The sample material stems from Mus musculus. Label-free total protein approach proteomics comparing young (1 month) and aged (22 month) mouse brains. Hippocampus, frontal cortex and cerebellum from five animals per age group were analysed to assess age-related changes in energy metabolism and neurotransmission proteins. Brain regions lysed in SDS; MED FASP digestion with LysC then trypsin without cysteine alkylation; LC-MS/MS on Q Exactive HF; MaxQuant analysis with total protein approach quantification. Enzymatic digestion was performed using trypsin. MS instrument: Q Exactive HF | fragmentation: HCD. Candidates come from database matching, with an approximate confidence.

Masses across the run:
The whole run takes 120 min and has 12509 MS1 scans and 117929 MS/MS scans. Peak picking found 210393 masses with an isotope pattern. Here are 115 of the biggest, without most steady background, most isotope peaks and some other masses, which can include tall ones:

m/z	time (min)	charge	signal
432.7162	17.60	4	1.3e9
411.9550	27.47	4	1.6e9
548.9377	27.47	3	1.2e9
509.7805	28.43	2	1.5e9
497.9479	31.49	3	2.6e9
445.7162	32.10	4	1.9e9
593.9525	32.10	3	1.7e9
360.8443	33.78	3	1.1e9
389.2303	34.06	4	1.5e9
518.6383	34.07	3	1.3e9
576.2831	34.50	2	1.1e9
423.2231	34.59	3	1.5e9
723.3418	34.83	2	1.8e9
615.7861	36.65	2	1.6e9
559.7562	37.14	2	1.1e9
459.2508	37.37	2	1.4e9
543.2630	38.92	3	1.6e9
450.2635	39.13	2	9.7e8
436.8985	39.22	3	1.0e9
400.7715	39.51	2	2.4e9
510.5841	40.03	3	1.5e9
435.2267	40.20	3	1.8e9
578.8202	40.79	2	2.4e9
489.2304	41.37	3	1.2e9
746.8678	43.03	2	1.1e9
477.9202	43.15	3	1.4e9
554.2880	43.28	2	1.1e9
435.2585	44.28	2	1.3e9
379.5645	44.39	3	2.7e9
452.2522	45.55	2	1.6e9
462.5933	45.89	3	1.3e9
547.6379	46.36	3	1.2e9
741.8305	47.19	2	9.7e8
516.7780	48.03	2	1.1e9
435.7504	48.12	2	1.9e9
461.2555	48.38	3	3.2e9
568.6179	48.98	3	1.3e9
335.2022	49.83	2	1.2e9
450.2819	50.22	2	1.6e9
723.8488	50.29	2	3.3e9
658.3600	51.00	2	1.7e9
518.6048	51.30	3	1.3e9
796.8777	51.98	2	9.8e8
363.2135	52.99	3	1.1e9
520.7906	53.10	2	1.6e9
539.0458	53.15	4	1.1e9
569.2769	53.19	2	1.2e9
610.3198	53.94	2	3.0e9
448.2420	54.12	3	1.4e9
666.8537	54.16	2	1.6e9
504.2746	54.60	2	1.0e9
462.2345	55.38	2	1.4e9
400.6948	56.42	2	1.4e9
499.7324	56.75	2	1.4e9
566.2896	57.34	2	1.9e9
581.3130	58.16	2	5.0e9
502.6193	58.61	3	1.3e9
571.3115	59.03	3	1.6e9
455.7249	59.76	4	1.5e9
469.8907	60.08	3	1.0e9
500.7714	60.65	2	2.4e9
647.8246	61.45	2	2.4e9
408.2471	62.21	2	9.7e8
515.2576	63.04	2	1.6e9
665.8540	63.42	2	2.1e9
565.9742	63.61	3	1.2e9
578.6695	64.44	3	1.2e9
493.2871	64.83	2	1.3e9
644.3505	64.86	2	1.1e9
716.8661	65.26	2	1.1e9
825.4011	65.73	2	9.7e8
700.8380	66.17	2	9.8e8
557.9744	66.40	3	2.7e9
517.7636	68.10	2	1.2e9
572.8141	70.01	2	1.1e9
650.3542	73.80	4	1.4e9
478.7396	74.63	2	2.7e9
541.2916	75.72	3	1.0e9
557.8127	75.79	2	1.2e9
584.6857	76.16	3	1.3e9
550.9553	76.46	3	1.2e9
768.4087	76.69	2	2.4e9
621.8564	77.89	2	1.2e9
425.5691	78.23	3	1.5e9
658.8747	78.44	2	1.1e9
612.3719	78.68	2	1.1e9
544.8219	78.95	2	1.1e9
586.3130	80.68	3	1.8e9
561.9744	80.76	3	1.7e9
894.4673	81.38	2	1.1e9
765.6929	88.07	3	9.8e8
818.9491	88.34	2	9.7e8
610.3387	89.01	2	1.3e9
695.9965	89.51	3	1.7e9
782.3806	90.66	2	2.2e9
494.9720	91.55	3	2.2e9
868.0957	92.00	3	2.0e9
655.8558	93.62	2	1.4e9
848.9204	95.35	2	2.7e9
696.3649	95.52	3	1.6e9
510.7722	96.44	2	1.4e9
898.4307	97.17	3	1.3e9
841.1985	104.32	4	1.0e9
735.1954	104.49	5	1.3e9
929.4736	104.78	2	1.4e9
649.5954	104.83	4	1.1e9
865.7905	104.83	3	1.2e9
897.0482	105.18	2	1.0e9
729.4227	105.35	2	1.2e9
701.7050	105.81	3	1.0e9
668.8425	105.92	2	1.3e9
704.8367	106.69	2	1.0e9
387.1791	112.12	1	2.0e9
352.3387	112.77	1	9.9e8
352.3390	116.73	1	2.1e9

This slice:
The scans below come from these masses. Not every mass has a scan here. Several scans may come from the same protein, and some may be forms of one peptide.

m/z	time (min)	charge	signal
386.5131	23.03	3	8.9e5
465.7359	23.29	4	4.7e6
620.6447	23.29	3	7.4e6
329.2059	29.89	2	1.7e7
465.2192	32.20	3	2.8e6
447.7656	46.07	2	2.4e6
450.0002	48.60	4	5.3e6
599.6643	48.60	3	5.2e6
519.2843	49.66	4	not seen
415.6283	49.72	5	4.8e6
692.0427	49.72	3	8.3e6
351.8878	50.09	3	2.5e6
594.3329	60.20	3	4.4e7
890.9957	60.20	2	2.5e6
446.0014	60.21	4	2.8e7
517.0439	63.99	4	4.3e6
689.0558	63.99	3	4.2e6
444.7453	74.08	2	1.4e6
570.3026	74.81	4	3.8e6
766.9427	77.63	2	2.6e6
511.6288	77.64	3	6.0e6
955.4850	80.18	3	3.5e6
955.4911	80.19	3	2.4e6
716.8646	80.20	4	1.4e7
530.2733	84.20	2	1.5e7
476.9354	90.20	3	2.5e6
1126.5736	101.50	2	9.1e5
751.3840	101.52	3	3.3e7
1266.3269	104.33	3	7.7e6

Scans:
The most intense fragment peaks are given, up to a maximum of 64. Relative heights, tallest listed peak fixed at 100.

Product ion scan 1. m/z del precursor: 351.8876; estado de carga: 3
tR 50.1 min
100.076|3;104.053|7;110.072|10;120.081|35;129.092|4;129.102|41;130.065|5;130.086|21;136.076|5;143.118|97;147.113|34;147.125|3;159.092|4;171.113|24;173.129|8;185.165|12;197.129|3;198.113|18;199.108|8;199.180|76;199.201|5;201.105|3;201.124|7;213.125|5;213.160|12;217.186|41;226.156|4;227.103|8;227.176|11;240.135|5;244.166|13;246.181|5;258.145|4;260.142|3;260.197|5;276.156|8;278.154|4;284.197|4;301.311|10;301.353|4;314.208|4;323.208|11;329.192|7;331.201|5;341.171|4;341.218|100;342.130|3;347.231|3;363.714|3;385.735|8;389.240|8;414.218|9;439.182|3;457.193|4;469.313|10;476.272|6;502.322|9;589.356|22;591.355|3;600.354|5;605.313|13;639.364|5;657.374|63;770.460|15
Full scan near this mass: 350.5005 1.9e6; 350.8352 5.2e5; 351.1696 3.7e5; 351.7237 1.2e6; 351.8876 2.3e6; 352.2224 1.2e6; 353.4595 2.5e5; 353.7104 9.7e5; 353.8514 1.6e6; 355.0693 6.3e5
Suggested sequence: AVLIGMKPPK (confidence 0.99)
Matched peaks: y1 147.113; y2 244.166; y3 341.218; y4 469.313; y5 600.354; y6 657.374; y6^2+ 329.192; y7 770.460; y7^2+ 385.735; b2 171.113; b3 284.197; y1-H2O 129.102; y1-NH3 130.086; y2-H2O 226.156; y3-H2O 323.208; a2 143.118; int(VL-CO) 185.165; int(LI-CO) 199.180; int(VL) 213.160; int(LI) 227.176; int(MK) 260.142; int(GMKP) 414.218; immonium M 104.053

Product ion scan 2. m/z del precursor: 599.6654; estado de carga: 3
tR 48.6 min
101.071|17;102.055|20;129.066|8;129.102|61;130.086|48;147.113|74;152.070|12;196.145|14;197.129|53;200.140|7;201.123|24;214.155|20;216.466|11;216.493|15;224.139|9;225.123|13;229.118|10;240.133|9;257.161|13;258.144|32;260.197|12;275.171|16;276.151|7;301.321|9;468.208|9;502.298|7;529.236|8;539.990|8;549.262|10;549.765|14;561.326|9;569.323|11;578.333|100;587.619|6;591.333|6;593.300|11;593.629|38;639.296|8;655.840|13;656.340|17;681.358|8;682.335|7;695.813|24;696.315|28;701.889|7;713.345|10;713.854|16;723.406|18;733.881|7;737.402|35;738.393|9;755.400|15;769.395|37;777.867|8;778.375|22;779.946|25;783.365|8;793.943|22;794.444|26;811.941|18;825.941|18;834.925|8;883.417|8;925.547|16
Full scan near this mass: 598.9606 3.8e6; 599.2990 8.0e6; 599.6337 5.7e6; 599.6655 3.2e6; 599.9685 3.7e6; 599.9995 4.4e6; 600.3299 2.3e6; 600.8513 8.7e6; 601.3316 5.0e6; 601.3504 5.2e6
Suggested sequence: DLAGRLPAGPRGM[Oxidation]GTALK (confidence 0.90)
Matched peaks: y1 147.113; y2 260.197; y17^3+ 561.326; b2 229.118; b8 794.444; b15^2+ 733.881; b16^2+ 769.395; b17^2+ 825.941; y1-H2O 129.102; y1-NH3 130.086; a2 201.123; precursor-CH4SO^3+ 578.333

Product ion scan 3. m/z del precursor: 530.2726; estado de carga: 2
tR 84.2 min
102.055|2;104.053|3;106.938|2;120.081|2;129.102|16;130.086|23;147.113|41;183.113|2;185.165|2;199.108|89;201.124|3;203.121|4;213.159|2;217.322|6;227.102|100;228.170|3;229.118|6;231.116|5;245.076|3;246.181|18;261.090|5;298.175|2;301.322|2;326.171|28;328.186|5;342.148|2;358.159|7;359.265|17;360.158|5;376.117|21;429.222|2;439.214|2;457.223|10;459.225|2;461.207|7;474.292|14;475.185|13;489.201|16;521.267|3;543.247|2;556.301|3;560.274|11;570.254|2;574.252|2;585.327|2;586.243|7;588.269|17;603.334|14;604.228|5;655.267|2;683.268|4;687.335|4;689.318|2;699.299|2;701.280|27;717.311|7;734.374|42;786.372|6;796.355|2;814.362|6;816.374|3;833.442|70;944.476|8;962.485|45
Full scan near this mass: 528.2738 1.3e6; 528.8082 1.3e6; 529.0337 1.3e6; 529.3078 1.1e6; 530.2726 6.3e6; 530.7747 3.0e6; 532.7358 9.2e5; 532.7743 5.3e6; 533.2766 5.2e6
Suggested sequence: DMPLEEVVK (confidence 0.75) / another sequence or form (confidence 0.25)
Matched peaks: y1 147.113; y2 246.181; y4 474.292; y5 603.334; b7 814.362; y1-H2O 129.102; y1-NH3 130.086; y2-H2O 228.170; y5-H2O 585.327; b7-H2O 796.355; a7 786.372; precursor-H2O^2+ 521.267; immonium E 102.055; immonium M 104.053

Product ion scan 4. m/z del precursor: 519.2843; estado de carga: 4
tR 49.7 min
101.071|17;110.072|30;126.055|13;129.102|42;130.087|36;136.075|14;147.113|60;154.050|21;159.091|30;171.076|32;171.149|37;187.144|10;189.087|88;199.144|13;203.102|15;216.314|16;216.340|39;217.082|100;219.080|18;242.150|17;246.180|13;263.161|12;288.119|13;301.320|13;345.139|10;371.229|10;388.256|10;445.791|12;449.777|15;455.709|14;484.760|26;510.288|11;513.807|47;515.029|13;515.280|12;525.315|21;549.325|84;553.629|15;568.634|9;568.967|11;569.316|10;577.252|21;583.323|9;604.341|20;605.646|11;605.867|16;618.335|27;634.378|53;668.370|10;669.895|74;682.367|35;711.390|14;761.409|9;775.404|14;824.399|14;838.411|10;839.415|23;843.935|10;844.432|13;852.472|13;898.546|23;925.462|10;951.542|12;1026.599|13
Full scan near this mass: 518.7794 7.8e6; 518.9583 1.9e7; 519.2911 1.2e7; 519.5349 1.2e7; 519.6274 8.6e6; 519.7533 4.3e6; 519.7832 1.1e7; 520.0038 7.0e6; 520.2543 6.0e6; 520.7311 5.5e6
Suggested sequence: DMIARPRQPVAQWHQLK (confidence 0.90)
Matched peaks: y1 147.113; y3 388.256; y4 525.315; y4^2+ 263.161; y5 711.390; b8^2+ 484.760; b11^2+ 618.335; b12^2+ 682.367; b13^2+ 775.404; b14^2+ 843.935; b15^3+ 605.646; y1-H2O 129.102; y1-NH3 130.087; y3-NH3 371.229; a2 219.080; precursor-NH3^4+ 515.029; immonium Q 101.071; immonium H 110.072; immonium W 159.091; precursor-NH3^4+ M+1 515.280; b14^2+ M+1 844.432

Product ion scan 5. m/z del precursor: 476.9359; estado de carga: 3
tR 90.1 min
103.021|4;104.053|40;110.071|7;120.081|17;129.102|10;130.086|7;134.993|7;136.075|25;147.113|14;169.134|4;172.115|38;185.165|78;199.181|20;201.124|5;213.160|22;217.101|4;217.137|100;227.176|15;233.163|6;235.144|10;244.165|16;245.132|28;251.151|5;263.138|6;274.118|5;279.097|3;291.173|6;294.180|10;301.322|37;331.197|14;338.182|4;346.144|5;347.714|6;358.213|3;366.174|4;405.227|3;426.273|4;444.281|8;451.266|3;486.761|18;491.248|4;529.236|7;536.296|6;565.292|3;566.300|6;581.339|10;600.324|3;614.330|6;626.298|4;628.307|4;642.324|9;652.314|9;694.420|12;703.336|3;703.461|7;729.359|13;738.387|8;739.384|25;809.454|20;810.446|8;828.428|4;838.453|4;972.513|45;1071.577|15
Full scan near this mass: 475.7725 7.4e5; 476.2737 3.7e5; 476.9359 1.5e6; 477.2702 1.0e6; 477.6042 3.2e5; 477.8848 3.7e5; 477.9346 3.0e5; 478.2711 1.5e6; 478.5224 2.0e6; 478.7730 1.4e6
Suggested sequence: MLLVYDLHLSPK (confidence 0.99)
Matched peaks: y1 147.113; y2 244.165; y3 331.197; y4 444.281; y5 581.339; y5^2+ 291.173; y6 694.420; y6^2+ 347.714; y7 809.454; y7^2+ 405.227; y8 972.513; y8^2+ 486.761; y9 1071.577; y9^2+ 536.296; b2 245.132; b3 358.213; y1-H2O 129.102; y1-NH3 130.086; y4-H2O 426.273; a2 217.137; int(LV-CO) 185.165; int(LL-CO) 199.181; int(LS) 201.124; int(LV) 213.160; int(LL) 227.176; int(VY-CO) 235.144; int(LH) 251.151; int(VY) 263.138; int(YD) 279.097; int(HLS) 338.182; int(DLH) 366.174; int(LHLS) 451.266; int(LVYD) 491.248; int(YDLH) 529.236; immonium M 104.053; immonium H 110.071; immonium Y 136.075

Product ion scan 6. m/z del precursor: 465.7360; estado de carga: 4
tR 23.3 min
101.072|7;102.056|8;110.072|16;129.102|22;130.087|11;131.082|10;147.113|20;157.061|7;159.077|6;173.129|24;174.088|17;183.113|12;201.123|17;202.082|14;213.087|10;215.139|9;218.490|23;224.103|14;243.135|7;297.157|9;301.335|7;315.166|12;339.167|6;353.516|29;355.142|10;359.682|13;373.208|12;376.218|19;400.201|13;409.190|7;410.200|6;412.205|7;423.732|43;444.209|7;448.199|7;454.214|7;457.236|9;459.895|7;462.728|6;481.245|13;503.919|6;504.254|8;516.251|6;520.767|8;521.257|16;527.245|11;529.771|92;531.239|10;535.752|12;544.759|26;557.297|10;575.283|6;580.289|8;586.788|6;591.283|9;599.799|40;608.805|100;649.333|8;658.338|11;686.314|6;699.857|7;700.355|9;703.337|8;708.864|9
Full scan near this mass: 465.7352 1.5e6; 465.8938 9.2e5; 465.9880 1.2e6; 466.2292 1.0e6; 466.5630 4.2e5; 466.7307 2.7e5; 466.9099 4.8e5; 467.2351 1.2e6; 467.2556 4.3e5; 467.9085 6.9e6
Suggested sequence: NSLETVGTPDSGRGRGEK (confidence 0.99)
Matched peaks: y1 147.113; y8^2+ 423.732; y9^2+ 481.245; y10^2+ 529.771; y10^3+ 353.516; y11^2+ 580.289; y12^2+ 608.805; y13^2+ 658.338; y14^2+ 708.864; b2 202.082; b3 315.166; b4 444.209; y1-H2O 129.102; y1-NH3 130.087; y10-H2O^2+ 520.767; y10-NH3^2+ 521.257; y12-H2O^2+ 599.799; y13-H2O^2+ 649.333; y14-H2O^2+ 699.857; y14-NH3^2+ 700.355; b3-H2O 297.157; b5-H2O 527.245; a2 174.088; int(GT-CO) 131.082; int(GT) 159.077; int(SL-CO) 173.129; int(SL-H2O) 183.113; int(SL) 201.123; int(PD) 213.087; int(LE-CO) 215.139; int(LE) 243.135; immonium E 102.056

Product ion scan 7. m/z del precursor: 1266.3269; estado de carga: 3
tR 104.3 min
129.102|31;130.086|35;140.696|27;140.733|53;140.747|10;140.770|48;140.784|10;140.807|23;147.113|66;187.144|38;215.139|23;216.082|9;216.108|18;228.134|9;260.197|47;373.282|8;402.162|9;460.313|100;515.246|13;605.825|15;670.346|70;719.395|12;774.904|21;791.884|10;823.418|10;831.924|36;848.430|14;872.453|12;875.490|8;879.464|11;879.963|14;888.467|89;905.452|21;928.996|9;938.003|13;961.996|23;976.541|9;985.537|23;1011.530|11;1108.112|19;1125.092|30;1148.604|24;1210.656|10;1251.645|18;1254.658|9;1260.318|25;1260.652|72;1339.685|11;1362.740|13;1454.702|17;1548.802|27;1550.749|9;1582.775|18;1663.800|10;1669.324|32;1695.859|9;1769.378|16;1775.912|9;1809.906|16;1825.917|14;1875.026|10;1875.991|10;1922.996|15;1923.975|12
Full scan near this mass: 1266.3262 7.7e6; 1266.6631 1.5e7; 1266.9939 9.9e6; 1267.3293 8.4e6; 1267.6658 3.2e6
Suggested sequence: TIATSQNRIYLTADNLVLNLQDESFTRGSDSLIK (confidence 0.99)
Matched peaks: y1 147.113; y2 260.197; y3 373.282; y3^2+ 187.144; y4 460.313; y7 719.395; y8 875.490; y9 976.541; y11 1210.656; y11^2+ 605.825; y12 1339.685; y12^2+ 670.346; y13 1454.702; y14 1582.775; y14^2+ 791.884; y15 1695.859; y15^2+ 848.430; y16 1809.906; y16^2+ 905.452; y17 1922.996; y17^2+ 961.996; y18^2+ 1011.530; y20^2+ 1125.092; b2 215.139; b8 872.453; b9 985.537; b10 1148.604; b12 1362.740; b14 1548.802; b14^2+ 774.904; b15^2+ 831.924; b16 1775.912; b16^2+ 888.467; b17^2+ 938.003; b20^2+ 1108.112; b30^2+ 1669.324; b32^2+ 1769.378; b33^2+ 1825.917; y1-H2O 129.102; y1-NH3 130.086; b15-NH3^2+ 823.418; b16-H2O^2+ 879.464; b16-NH3^2+ 879.963; b17-H2O^2+ 928.996; precursor-H2O^3+ 1260.318; precursor-NH3^3+ 1260.652; int(NL) 228.134; int(TADN) 402.162

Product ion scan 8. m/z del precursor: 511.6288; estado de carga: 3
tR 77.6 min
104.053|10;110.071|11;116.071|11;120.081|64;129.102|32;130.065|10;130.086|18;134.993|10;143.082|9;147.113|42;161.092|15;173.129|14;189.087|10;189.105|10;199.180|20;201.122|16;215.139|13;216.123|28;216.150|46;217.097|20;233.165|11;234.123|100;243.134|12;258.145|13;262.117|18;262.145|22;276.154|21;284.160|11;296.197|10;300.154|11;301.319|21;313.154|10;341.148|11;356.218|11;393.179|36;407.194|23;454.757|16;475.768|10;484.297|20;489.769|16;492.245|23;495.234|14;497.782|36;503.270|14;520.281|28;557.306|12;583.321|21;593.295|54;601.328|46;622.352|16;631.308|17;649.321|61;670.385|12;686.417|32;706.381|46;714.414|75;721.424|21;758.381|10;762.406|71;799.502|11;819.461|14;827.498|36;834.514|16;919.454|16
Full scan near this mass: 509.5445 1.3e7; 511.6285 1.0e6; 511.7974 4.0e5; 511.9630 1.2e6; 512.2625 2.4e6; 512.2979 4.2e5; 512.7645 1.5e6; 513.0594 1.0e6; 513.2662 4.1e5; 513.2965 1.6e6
Suggested sequence: LRETTIIITVMDK (confidence 0.99)
Matched peaks: y1 147.113; y3 393.179; y4 492.245; y5 593.295; y6 706.381; y7 819.461; b5 601.328; b6 714.414; b7 827.498; y1-H2O 129.102; y1-NH3 130.086; b5-H2O 583.321; a6 686.417; a7 799.502; immonium M 104.053

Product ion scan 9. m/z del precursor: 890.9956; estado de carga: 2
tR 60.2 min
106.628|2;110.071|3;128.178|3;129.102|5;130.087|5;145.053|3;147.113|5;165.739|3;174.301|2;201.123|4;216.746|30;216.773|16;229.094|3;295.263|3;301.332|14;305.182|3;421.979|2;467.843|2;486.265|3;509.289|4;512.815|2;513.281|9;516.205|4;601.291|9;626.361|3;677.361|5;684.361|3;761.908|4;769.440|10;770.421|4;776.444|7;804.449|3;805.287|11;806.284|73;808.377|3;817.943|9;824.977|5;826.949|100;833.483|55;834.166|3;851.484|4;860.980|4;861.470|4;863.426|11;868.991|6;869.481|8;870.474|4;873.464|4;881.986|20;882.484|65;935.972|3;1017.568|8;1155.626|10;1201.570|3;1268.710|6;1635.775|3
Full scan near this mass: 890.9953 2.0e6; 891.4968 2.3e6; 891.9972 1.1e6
Suggested sequence: DLAGRLPAGPRGMGTALK (confidence 0.90)
Matched peaks: y1 147.113; y7 677.361; y12 1155.626; y13 1268.710; b5 513.281; b6 626.361; b9 851.484; b17^2+ 817.943; y1-H2O 129.102; y1-NH3 130.087; y17-NH3^2+ 824.977; b8-H2O 776.444; a2 201.123; precursor-H2O^2+ 881.986; precursor-NH3^2+ 882.484

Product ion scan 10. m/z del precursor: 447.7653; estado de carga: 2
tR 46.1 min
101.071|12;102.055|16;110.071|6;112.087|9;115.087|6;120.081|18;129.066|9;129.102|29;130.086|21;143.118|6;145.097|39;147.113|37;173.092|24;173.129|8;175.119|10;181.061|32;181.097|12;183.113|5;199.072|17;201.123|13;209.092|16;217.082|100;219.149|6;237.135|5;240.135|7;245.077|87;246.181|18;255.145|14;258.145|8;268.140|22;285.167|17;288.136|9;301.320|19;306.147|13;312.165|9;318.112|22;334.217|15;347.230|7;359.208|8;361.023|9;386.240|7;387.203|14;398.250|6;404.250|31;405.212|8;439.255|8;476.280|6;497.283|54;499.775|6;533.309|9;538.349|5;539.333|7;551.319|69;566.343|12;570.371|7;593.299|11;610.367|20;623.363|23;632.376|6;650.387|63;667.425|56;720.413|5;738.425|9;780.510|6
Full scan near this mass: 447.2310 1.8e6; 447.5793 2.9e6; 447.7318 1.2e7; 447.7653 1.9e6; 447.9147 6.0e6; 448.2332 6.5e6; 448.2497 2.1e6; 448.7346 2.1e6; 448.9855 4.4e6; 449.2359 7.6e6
Suggested sequence: AGRLPAGPR (confidence 0.99)
Matched peaks: y1 175.119; y5 497.283; y6 610.367; b2 129.066; b3 285.167; b4 398.250; b6 566.343; b7 623.363; b8 720.413; y2-NH3 255.145; y3-NH3 312.165; b3-NH3 268.140; a2 101.071; a6 538.349; precursor-NH3^2+ 439.255; immonium R-NH3 112.087

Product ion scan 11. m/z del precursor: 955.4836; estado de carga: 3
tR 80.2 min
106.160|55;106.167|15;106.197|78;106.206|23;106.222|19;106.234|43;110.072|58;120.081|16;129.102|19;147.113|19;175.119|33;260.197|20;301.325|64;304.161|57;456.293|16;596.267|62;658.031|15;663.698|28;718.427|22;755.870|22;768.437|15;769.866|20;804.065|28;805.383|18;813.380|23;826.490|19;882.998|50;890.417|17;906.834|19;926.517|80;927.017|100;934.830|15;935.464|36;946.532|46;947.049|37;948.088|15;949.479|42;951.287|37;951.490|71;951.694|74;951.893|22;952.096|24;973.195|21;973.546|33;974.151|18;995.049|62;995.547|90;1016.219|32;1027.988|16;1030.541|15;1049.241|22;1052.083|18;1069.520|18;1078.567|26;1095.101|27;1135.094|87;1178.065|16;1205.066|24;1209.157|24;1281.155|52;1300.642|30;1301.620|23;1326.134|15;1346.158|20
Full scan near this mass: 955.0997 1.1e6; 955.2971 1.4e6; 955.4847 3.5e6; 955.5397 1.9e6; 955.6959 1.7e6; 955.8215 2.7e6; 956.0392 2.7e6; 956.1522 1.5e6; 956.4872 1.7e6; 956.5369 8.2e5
Suggested sequence: VLSRPNAQELPSMYQRLGLDYEER (confidence 0.60) / another sequence or form (confidence 0.40)
Matched peaks: y1 175.119; y2 304.161; y4 596.267; y15^2+ 935.464; y20^2+ 1205.066; b4 456.293; b20^2+ 1135.094; b22^2+ 1281.155; precursor-H2O^3+ 949.479

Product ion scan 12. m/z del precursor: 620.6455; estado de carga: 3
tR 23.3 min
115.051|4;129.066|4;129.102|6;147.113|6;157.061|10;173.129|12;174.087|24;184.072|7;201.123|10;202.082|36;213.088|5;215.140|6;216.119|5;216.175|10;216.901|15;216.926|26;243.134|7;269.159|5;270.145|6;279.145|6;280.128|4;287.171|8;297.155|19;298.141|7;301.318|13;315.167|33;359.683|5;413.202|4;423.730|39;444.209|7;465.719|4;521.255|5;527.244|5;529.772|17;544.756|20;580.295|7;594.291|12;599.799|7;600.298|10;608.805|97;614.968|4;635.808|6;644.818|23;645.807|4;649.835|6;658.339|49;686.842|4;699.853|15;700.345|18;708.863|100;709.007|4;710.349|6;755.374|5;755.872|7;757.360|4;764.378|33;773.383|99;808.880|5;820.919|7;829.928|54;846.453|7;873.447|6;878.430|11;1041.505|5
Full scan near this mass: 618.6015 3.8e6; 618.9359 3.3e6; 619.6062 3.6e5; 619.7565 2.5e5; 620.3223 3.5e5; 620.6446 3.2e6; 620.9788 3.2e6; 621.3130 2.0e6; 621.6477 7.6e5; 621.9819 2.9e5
The same neutral mass as scan 6, in a different charge state and at about the same time. Shared peaks include that scan's b4, y1, y8^2+, y10^2+, y11^2+, y12^2+, y13^2+ and y14^2+.
Suggested sequence: NSLETVGTPDSGRGRGEK (confidence 0.99)
Matched peaks: y1 147.113; y8 846.453; y8^2+ 423.730; y10^2+ 529.772; y11^2+ 580.295; y12^2+ 608.805; y13^2+ 658.339; y14^2+ 708.863; y15^2+ 773.383; y16^2+ 829.928; y17^2+ 873.447; b2 202.082; b3 315.167; b4 444.209; b15^2+ 764.378; y1-H2O 129.102; y10-NH3 1041.505; y10-NH3^2+ 521.255; y12-H2O^2+ 599.799; y12-NH3^2+ 600.298; y14-H2O^2+ 699.853; y14-NH3^2+ 700.345; y16-H2O^2+ 820.919; b2-H2O 184.072; b3-H2O 297.155; b3-NH3 298.141; b5-H2O 527.244; b15-H2O^2+ 755.374; b15-NH3^2+ 755.872; a2 174.087; a3 287.171; precursor-NH3^3+ 614.968; int(SL-CO) 173.129; int(SL) 201.123; int(PD) 213.088; int(LE-CO) 215.140; int(LE) 243.134

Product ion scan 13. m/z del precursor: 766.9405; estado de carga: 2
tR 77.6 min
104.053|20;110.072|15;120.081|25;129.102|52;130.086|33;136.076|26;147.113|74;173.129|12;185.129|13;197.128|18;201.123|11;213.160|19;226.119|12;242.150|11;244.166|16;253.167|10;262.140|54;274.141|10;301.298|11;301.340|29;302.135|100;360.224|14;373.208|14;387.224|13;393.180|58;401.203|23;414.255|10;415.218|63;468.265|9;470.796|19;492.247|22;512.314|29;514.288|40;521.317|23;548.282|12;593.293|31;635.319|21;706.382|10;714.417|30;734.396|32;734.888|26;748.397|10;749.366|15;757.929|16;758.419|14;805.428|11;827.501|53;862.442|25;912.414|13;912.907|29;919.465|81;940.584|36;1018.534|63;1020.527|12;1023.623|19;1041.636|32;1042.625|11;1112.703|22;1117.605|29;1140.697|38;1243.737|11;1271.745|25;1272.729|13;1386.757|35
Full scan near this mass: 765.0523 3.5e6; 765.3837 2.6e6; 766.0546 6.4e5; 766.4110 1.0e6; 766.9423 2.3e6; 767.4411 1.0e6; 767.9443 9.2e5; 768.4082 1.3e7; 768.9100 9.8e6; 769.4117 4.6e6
Same neutral mass as scan 8, at another charge and at about the same time. The peaks in common include scan 8's b6, b7, y1, y3, y4, y5 and y6.
Suggested sequence: LRETTIIITVMDK (confidence 0.99)
Matched peaks: y1 147.113; y2 262.140; y3 393.180; y4 492.247; y5 593.293; y6 706.382; b6 714.417; b7 827.501; b7^2+ 414.255; b8 940.584; b8^2+ 470.796; b9 1041.636; b9^2+ 521.317; b10 1140.697; b11 1271.745; b12 1386.757; y1-H2O 129.102; y1-NH3 130.086; y10-NH3 1117.605; b2-NH3 253.167; b9-H2O 1023.623; b9-H2O^2+ 512.314; a10 1112.703; a11 1243.737; precursor-H2O^2+ 757.929; precursor-NH3^2+ 758.419; int(TV-CO) 173.129; int(TV) 201.123; immonium M 104.053

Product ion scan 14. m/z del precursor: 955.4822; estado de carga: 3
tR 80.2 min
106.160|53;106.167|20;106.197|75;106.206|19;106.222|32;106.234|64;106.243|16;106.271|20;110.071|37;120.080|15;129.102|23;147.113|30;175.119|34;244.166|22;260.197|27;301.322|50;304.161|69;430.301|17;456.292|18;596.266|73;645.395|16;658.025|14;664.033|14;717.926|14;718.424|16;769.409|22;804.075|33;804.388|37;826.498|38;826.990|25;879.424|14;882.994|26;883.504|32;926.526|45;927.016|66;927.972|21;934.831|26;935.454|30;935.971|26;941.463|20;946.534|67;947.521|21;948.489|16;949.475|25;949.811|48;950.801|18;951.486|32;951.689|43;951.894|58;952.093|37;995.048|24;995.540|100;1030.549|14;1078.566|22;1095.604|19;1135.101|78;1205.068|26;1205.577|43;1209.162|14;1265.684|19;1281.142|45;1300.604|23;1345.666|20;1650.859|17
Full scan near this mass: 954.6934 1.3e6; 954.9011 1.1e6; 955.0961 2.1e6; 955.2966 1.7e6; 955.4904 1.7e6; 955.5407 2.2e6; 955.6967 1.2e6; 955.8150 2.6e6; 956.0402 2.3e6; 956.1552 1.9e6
Suggested sequence: VLSRPNAQELPSMYQRLGLDYEER (confidence 0.90)
Matched peaks: y1 175.119; y2 304.161; y4 596.266; y15^2+ 935.454; y20^2+ 1205.068; b4 456.292; b16^2+ 935.971; b20^2+ 1135.101; b22^2+ 1281.142; b23^2+ 1345.666; precursor-H2O^3+ 949.475; precursor-NH3^3+ 949.811; y20^2+ M+1 1205.577

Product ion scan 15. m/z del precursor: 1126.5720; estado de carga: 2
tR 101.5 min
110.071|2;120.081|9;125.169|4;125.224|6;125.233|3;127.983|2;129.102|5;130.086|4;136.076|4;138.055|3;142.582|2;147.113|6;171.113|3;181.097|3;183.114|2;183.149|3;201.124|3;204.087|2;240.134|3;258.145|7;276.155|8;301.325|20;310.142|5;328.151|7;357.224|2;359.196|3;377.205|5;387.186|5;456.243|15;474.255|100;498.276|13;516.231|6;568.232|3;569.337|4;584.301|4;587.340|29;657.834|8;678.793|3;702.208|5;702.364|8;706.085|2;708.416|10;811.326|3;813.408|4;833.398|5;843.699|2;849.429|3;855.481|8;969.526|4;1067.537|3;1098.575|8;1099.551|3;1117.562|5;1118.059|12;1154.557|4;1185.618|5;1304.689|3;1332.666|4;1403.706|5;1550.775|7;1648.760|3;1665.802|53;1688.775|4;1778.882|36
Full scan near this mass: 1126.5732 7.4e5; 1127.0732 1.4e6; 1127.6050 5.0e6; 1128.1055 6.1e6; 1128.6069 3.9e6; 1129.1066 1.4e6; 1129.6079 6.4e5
Suggested sequence: RNLNPIFNESFAFDIPTEK (confidence 0.99)
Matched peaks: y1 147.113; y2 276.155; y3 377.205; y4 474.255; y5 587.340; y6 702.364; y7 849.429; y9 1067.537; b4 498.276; b6 708.416; b7 855.481; b8 969.526; b9 1098.575; b11 1332.666; b12 1403.706; b13 1550.775; b14 1665.802; b14^2+ 833.398; b15 1778.882; y1-H2O 129.102; y1-NH3 130.086; y2-H2O 258.145; y3-H2O 359.196; y4-H2O 456.243; b10-H2O^2+ 584.301; b11-H2O^2+ 657.834; b14-NH3 1648.760; precursor-H2O^2+ 1117.562; precursor-NH3^2+ 1118.059; int(PTE-H2O) 310.142; int(PTE) 328.151; immonium F 120.081

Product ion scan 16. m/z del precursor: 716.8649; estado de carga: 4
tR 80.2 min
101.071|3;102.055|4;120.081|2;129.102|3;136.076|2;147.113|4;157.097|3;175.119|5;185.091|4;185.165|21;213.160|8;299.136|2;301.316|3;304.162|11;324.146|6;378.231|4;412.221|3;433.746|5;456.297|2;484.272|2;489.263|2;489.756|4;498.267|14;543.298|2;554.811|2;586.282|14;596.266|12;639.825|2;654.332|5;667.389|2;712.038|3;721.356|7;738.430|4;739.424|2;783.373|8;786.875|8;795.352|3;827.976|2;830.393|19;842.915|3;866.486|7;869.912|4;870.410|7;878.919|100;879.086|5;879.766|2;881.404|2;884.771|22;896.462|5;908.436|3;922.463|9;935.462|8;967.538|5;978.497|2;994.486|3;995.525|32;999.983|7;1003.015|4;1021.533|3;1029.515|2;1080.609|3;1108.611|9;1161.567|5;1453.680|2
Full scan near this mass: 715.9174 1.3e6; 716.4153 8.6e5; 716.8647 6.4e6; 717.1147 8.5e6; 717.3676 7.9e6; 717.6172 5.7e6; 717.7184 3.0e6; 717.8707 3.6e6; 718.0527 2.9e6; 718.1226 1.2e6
Same neutral mass as scan 14, at another charge and at about the same time. The peaks in common include scan 14's b4, y1, y2, y4 and y15^2+.
Suggested sequence: VLSRPNAQELPSMYQRLGLDYEER (confidence 0.99)
Matched peaks: y1 175.119; y2 304.162; y4 596.266; y7 881.404; y8 994.486; y10^2+ 639.825; y11^2+ 721.356; y12^2+ 786.875; y13^2+ 830.393; y14^2+ 878.919; y14^3+ 586.282; y15^2+ 935.462; y16^2+ 999.983; y22^3+ 884.771; y23^3+ 922.463; b2 213.160; b4 456.297; b6 667.389; b7 738.430; b8 866.486; b8^2+ 433.746; b9 995.525; b9^2+ 498.267; b10 1108.611; b10^2+ 554.811; y14-H2O^2+ 869.912; y14-NH3^2+ 870.410; b9-NH3 978.497; b9-H2O^2+ 489.263; b9-NH3^2+ 489.756; a2 185.165; a9 967.538; a10 1080.609; int(PS-CO) 157.097; int(PS) 185.091; immonium Q 101.071; immonium E 102.055; immonium Y 136.076

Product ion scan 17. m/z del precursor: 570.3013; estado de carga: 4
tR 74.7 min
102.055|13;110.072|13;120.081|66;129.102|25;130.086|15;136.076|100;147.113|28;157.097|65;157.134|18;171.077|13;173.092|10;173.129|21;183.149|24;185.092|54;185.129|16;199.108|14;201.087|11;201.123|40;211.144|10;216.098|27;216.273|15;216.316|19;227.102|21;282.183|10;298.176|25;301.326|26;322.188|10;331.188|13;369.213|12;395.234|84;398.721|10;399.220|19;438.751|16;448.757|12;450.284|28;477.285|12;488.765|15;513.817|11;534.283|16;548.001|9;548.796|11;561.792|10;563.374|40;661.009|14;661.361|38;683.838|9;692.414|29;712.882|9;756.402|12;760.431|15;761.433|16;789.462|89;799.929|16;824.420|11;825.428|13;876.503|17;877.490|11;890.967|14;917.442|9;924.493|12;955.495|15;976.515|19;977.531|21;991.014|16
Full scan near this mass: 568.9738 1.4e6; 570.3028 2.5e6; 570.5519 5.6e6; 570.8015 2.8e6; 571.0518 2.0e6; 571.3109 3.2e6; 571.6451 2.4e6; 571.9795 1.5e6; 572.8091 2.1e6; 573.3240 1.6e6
Suggested sequence: SPLAEEGRLNFSTSPEIFRK (confidence 0.99)
Matched peaks: y1 147.113; y3 450.284; y4 563.374; y4^2+ 282.183; y5 692.414; y6 789.462; y6^2+ 395.234; y7 876.503; y7^2+ 438.751; y8 977.531; y15^2+ 890.967; y16^2+ 955.495; y17^2+ 991.014; y17^3+ 661.009; b2 185.092; b3 298.176; b4 369.213; b10^2+ 534.283; y1-H2O 129.102; y1-NH3 130.086; a2 157.097; int(LA-CO) 157.134; int(AE-CO) 173.092; int(PL-CO) 183.149; int(LA) 185.129; int(PE-CO) 199.108; int(AE) 201.087; int(PL) 211.144; int(PE) 227.102; immonium E 102.055; immonium F 120.081

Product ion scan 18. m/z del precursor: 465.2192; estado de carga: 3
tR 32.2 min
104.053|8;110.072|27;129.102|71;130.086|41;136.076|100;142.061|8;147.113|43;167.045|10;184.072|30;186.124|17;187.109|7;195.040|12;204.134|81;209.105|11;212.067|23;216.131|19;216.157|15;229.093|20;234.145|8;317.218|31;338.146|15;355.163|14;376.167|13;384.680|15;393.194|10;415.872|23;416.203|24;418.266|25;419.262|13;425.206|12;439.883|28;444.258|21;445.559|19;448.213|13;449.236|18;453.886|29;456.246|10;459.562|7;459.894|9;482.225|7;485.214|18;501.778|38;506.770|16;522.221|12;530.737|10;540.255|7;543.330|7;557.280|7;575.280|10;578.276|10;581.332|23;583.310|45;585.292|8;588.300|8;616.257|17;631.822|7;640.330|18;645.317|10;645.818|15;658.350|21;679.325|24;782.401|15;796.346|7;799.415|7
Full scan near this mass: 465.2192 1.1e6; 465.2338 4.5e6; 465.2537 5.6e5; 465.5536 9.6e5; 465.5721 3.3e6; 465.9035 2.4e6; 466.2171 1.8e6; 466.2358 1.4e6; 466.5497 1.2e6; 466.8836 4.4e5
Suggested sequence: AHEFMVTESQSK (confidence 0.99)
Matched peaks: y1 147.113; y2 234.145; y4 449.236; y5 578.276; y6 679.325; b2 209.105; b3 338.146; b4 485.214; b5 616.257; y1-H2O 129.102; y1-NH3 130.086; immonium M 104.053; immonium H 110.072

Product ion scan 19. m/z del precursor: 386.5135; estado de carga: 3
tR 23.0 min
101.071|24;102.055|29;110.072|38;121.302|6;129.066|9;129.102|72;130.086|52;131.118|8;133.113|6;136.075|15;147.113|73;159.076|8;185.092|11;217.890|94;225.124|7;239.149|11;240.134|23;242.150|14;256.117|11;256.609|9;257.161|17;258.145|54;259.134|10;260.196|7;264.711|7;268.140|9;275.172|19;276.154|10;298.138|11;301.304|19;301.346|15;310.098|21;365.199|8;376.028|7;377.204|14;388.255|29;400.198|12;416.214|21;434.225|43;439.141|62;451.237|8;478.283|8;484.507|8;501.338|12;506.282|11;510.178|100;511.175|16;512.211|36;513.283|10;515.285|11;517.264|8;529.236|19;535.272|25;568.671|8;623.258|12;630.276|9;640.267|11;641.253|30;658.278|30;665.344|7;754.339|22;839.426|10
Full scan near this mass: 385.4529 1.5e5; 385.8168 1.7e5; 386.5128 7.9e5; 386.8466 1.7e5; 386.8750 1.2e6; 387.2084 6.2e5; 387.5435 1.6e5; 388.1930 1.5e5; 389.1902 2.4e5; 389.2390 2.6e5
Suggested sequence: unassigned

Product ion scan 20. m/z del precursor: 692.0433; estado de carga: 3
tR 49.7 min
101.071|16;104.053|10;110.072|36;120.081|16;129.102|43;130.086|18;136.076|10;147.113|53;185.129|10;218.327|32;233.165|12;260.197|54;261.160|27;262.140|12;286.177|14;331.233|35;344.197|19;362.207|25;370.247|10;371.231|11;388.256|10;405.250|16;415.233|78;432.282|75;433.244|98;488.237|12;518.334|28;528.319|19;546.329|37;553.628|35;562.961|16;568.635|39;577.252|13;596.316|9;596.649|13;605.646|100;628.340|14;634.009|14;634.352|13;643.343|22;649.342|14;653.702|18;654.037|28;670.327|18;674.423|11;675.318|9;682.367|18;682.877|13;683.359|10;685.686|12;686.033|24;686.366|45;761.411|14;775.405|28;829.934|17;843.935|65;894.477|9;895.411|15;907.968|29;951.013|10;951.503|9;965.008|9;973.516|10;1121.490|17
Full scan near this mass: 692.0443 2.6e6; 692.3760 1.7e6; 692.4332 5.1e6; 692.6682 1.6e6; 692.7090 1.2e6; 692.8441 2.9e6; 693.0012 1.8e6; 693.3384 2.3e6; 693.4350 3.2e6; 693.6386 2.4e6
The same neutral mass as scan 4, in a different charge state and at about the same time. Recurring here: scan 4's b12^2+, b13^2+, b14^2+, y1 and y3.
Suggested sequence: DMIARPRQPVAQWHQLK (confidence 0.90)
Matched peaks: y1 147.113; y2 260.197; y3 388.256; y16^3+ 653.702; b12^2+ 682.367; b13^2+ 775.405; b14^2+ 843.935; b15^2+ 907.968; y1-H2O 129.102; y1-NH3 130.086; y3-H2O 370.247; y3-NH3 371.231; precursor-H2O^3+ 686.033; precursor-NH3^3+ 686.366; immonium Q 101.071; immonium M 104.053; immonium H 110.072; y16^3+ M+1 654.037

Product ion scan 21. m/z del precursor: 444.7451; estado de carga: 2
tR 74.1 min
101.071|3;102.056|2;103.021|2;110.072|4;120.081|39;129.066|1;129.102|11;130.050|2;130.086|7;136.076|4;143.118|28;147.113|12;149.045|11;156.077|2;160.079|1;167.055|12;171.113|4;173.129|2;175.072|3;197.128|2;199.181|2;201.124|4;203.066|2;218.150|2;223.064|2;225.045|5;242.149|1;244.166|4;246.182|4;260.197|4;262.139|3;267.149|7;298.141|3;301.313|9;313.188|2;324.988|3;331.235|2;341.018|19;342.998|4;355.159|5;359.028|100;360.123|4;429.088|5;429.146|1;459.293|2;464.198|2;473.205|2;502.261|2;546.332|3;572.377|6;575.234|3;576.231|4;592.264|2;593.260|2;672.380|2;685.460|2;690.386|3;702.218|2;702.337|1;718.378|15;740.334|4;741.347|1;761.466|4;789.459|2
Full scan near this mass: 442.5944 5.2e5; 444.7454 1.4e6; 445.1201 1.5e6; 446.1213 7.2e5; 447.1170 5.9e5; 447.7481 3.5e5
Suggested sequence: unassigned

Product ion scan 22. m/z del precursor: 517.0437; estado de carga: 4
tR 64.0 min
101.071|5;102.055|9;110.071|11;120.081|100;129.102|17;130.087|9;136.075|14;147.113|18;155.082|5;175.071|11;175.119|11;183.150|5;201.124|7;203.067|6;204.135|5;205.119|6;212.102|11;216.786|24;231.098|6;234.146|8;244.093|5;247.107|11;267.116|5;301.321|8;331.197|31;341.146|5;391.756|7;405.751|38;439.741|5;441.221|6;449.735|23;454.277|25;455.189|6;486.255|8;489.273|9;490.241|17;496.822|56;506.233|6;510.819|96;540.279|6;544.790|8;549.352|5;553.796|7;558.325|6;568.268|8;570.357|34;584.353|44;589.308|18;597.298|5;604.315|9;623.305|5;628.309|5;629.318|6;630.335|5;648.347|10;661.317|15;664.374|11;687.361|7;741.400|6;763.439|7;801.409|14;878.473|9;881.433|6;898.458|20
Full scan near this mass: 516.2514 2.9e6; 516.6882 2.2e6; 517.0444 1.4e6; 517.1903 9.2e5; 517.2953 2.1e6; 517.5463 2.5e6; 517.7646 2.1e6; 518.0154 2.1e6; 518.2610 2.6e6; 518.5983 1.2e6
Suggested sequence: VRRTTPVPLFPNENLPSK (confidence 0.99)
Matched peaks: y1 147.113; y2 234.146; y3 331.197; y5 558.325; y6 687.361; y7 801.409; y8 898.458; y8^2+ 449.735; b7^2+ 405.751; b8^2+ 454.277; b9^2+ 510.819; b10^2+ 584.353; y1-H2O 129.102; y1-NH3 130.087; y8-NH3 881.433; y8-NH3^2+ 441.221; b2-NH3^2+ 120.081; int(PN) 212.102; int(NE) 244.093; int(PNE) 341.146; int(PNEN) 455.189; int(PNENL) 568.268; immonium E 102.055

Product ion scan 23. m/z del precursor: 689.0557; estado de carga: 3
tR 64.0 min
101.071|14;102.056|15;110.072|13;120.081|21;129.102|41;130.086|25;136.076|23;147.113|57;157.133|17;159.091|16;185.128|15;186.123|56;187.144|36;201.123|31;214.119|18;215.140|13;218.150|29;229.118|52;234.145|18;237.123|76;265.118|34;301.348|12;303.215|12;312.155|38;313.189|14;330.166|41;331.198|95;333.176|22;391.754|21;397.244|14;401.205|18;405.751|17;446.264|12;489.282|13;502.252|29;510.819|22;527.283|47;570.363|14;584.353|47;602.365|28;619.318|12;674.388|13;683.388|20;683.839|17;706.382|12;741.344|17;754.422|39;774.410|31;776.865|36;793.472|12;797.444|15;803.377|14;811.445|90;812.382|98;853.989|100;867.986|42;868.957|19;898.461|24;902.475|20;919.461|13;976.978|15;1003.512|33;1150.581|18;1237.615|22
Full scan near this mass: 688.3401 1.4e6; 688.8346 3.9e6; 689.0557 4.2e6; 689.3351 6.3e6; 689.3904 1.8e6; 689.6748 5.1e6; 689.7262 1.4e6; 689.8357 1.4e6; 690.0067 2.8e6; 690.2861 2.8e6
The same neutral mass as scan 22, in a different charge state and at about the same time. Shared peaks include scan 22's b7^2+, b9^2+, b10^2+, y1, y2, y3 and y8.
Suggested sequence: VRRTTPVPLFPNENLPSK (confidence 0.99)
Matched peaks: y1 147.113; y2 234.145; y3 331.198; y7^2+ 401.205; y8 898.461; b7^2+ 405.751; b9^2+ 510.819; b10^2+ 584.353; b13^2+ 754.422; b14^2+ 811.445; b15^2+ 867.986; y1-H2O 129.102; y1-NH3 130.086; y3-H2O 313.189; b2-NH3^2+ 120.081; b7-NH3 793.472; precursor-NH3^3+ 683.388; immonium E 102.056

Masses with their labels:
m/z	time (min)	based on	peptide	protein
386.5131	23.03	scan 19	unknown	-
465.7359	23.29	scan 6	NSLETVGTPDSGRGRGEK	Syt7
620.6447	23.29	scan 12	NSLETVGTPDSGRGRGEK	Syt7
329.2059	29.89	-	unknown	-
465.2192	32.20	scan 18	AHEFMVTESQSK	Larp6
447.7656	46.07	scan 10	AGRLPAGPR	Phb2
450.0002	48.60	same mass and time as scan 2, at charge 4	DLAGRLPAGPRGM[Oxidation]GTALK	Phb2
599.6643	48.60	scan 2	DLAGRLPAGPRGM[Oxidation]GTALK	Phb2
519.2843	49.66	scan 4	DMIARPRQPVAQWHQLK	Syt7
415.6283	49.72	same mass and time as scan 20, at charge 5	DMIARPRQPVAQWHQLK	Syt7
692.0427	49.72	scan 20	DMIARPRQPVAQWHQLK	Syt7
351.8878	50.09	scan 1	AVLIGMKPPK	Larp6
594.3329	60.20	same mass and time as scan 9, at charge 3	DLAGRLPAGPRGMGTALK	Phb2
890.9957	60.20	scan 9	DLAGRLPAGPRGMGTALK	Phb2
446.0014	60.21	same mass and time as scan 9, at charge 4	DLAGRLPAGPRGMGTALK	Phb2
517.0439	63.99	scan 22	VRRTTPVPLFPNENLPSK	Larp6
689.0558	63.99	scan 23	VRRTTPVPLFPNENLPSK	Larp6
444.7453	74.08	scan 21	unknown	-
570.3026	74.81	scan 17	SPLAEEGRLNFSTSPEIFRK	Larp6
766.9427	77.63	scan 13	LRETTIIITVMDK	Syt7
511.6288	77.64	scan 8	LRETTIIITVMDK	Syt7
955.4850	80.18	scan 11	VLSRPNAQELPSMYQRLGLDYEER (uncertain)	Phb2, if the peptide is right
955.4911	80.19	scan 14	VLSRPNAQELPSMYQRLGLDYEER	Phb2
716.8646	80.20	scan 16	VLSRPNAQELPSMYQRLGLDYEER	Phb2
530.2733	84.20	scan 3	DMPLEEVVK (uncertain)	Clcnka, if the peptide is right
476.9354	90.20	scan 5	MLLVYDLHLSPK	Larp6
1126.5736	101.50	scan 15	RNLNPIFNESFAFDIPTEK	Syt7
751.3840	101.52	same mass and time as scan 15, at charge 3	RNLNPIFNESFAFDIPTEK	Syt7
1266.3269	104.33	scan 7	TIATSQNRIYLTADNLVLNLQDESFTRGSDSLIK	Phb2

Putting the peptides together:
- Scans 1, 5, 17, 18, 22 and 23: 5 peptides of La-related protein 6 (Larp6, Q8BN59). These scans cover residues 167-196, 272-283, 288-297 and 396-415 of its 492 residues.
- Scans 2, 7, 9, 10, 14 and 16: 4 peptides of Prohibitin-2 (Phb2, O35129). These scans cover residues 7-24, 108-131 and 263-296 of its 299 residues. Scan 11 may belong here too.
- Scans 4, 6, 8, 12, 13, 15 and 20: 4 peptides of Synaptotagmin-7 (Syt7, Q9R0N7). These scans cover residues 51-68, 327-358 and 386-402 of its 403 residues.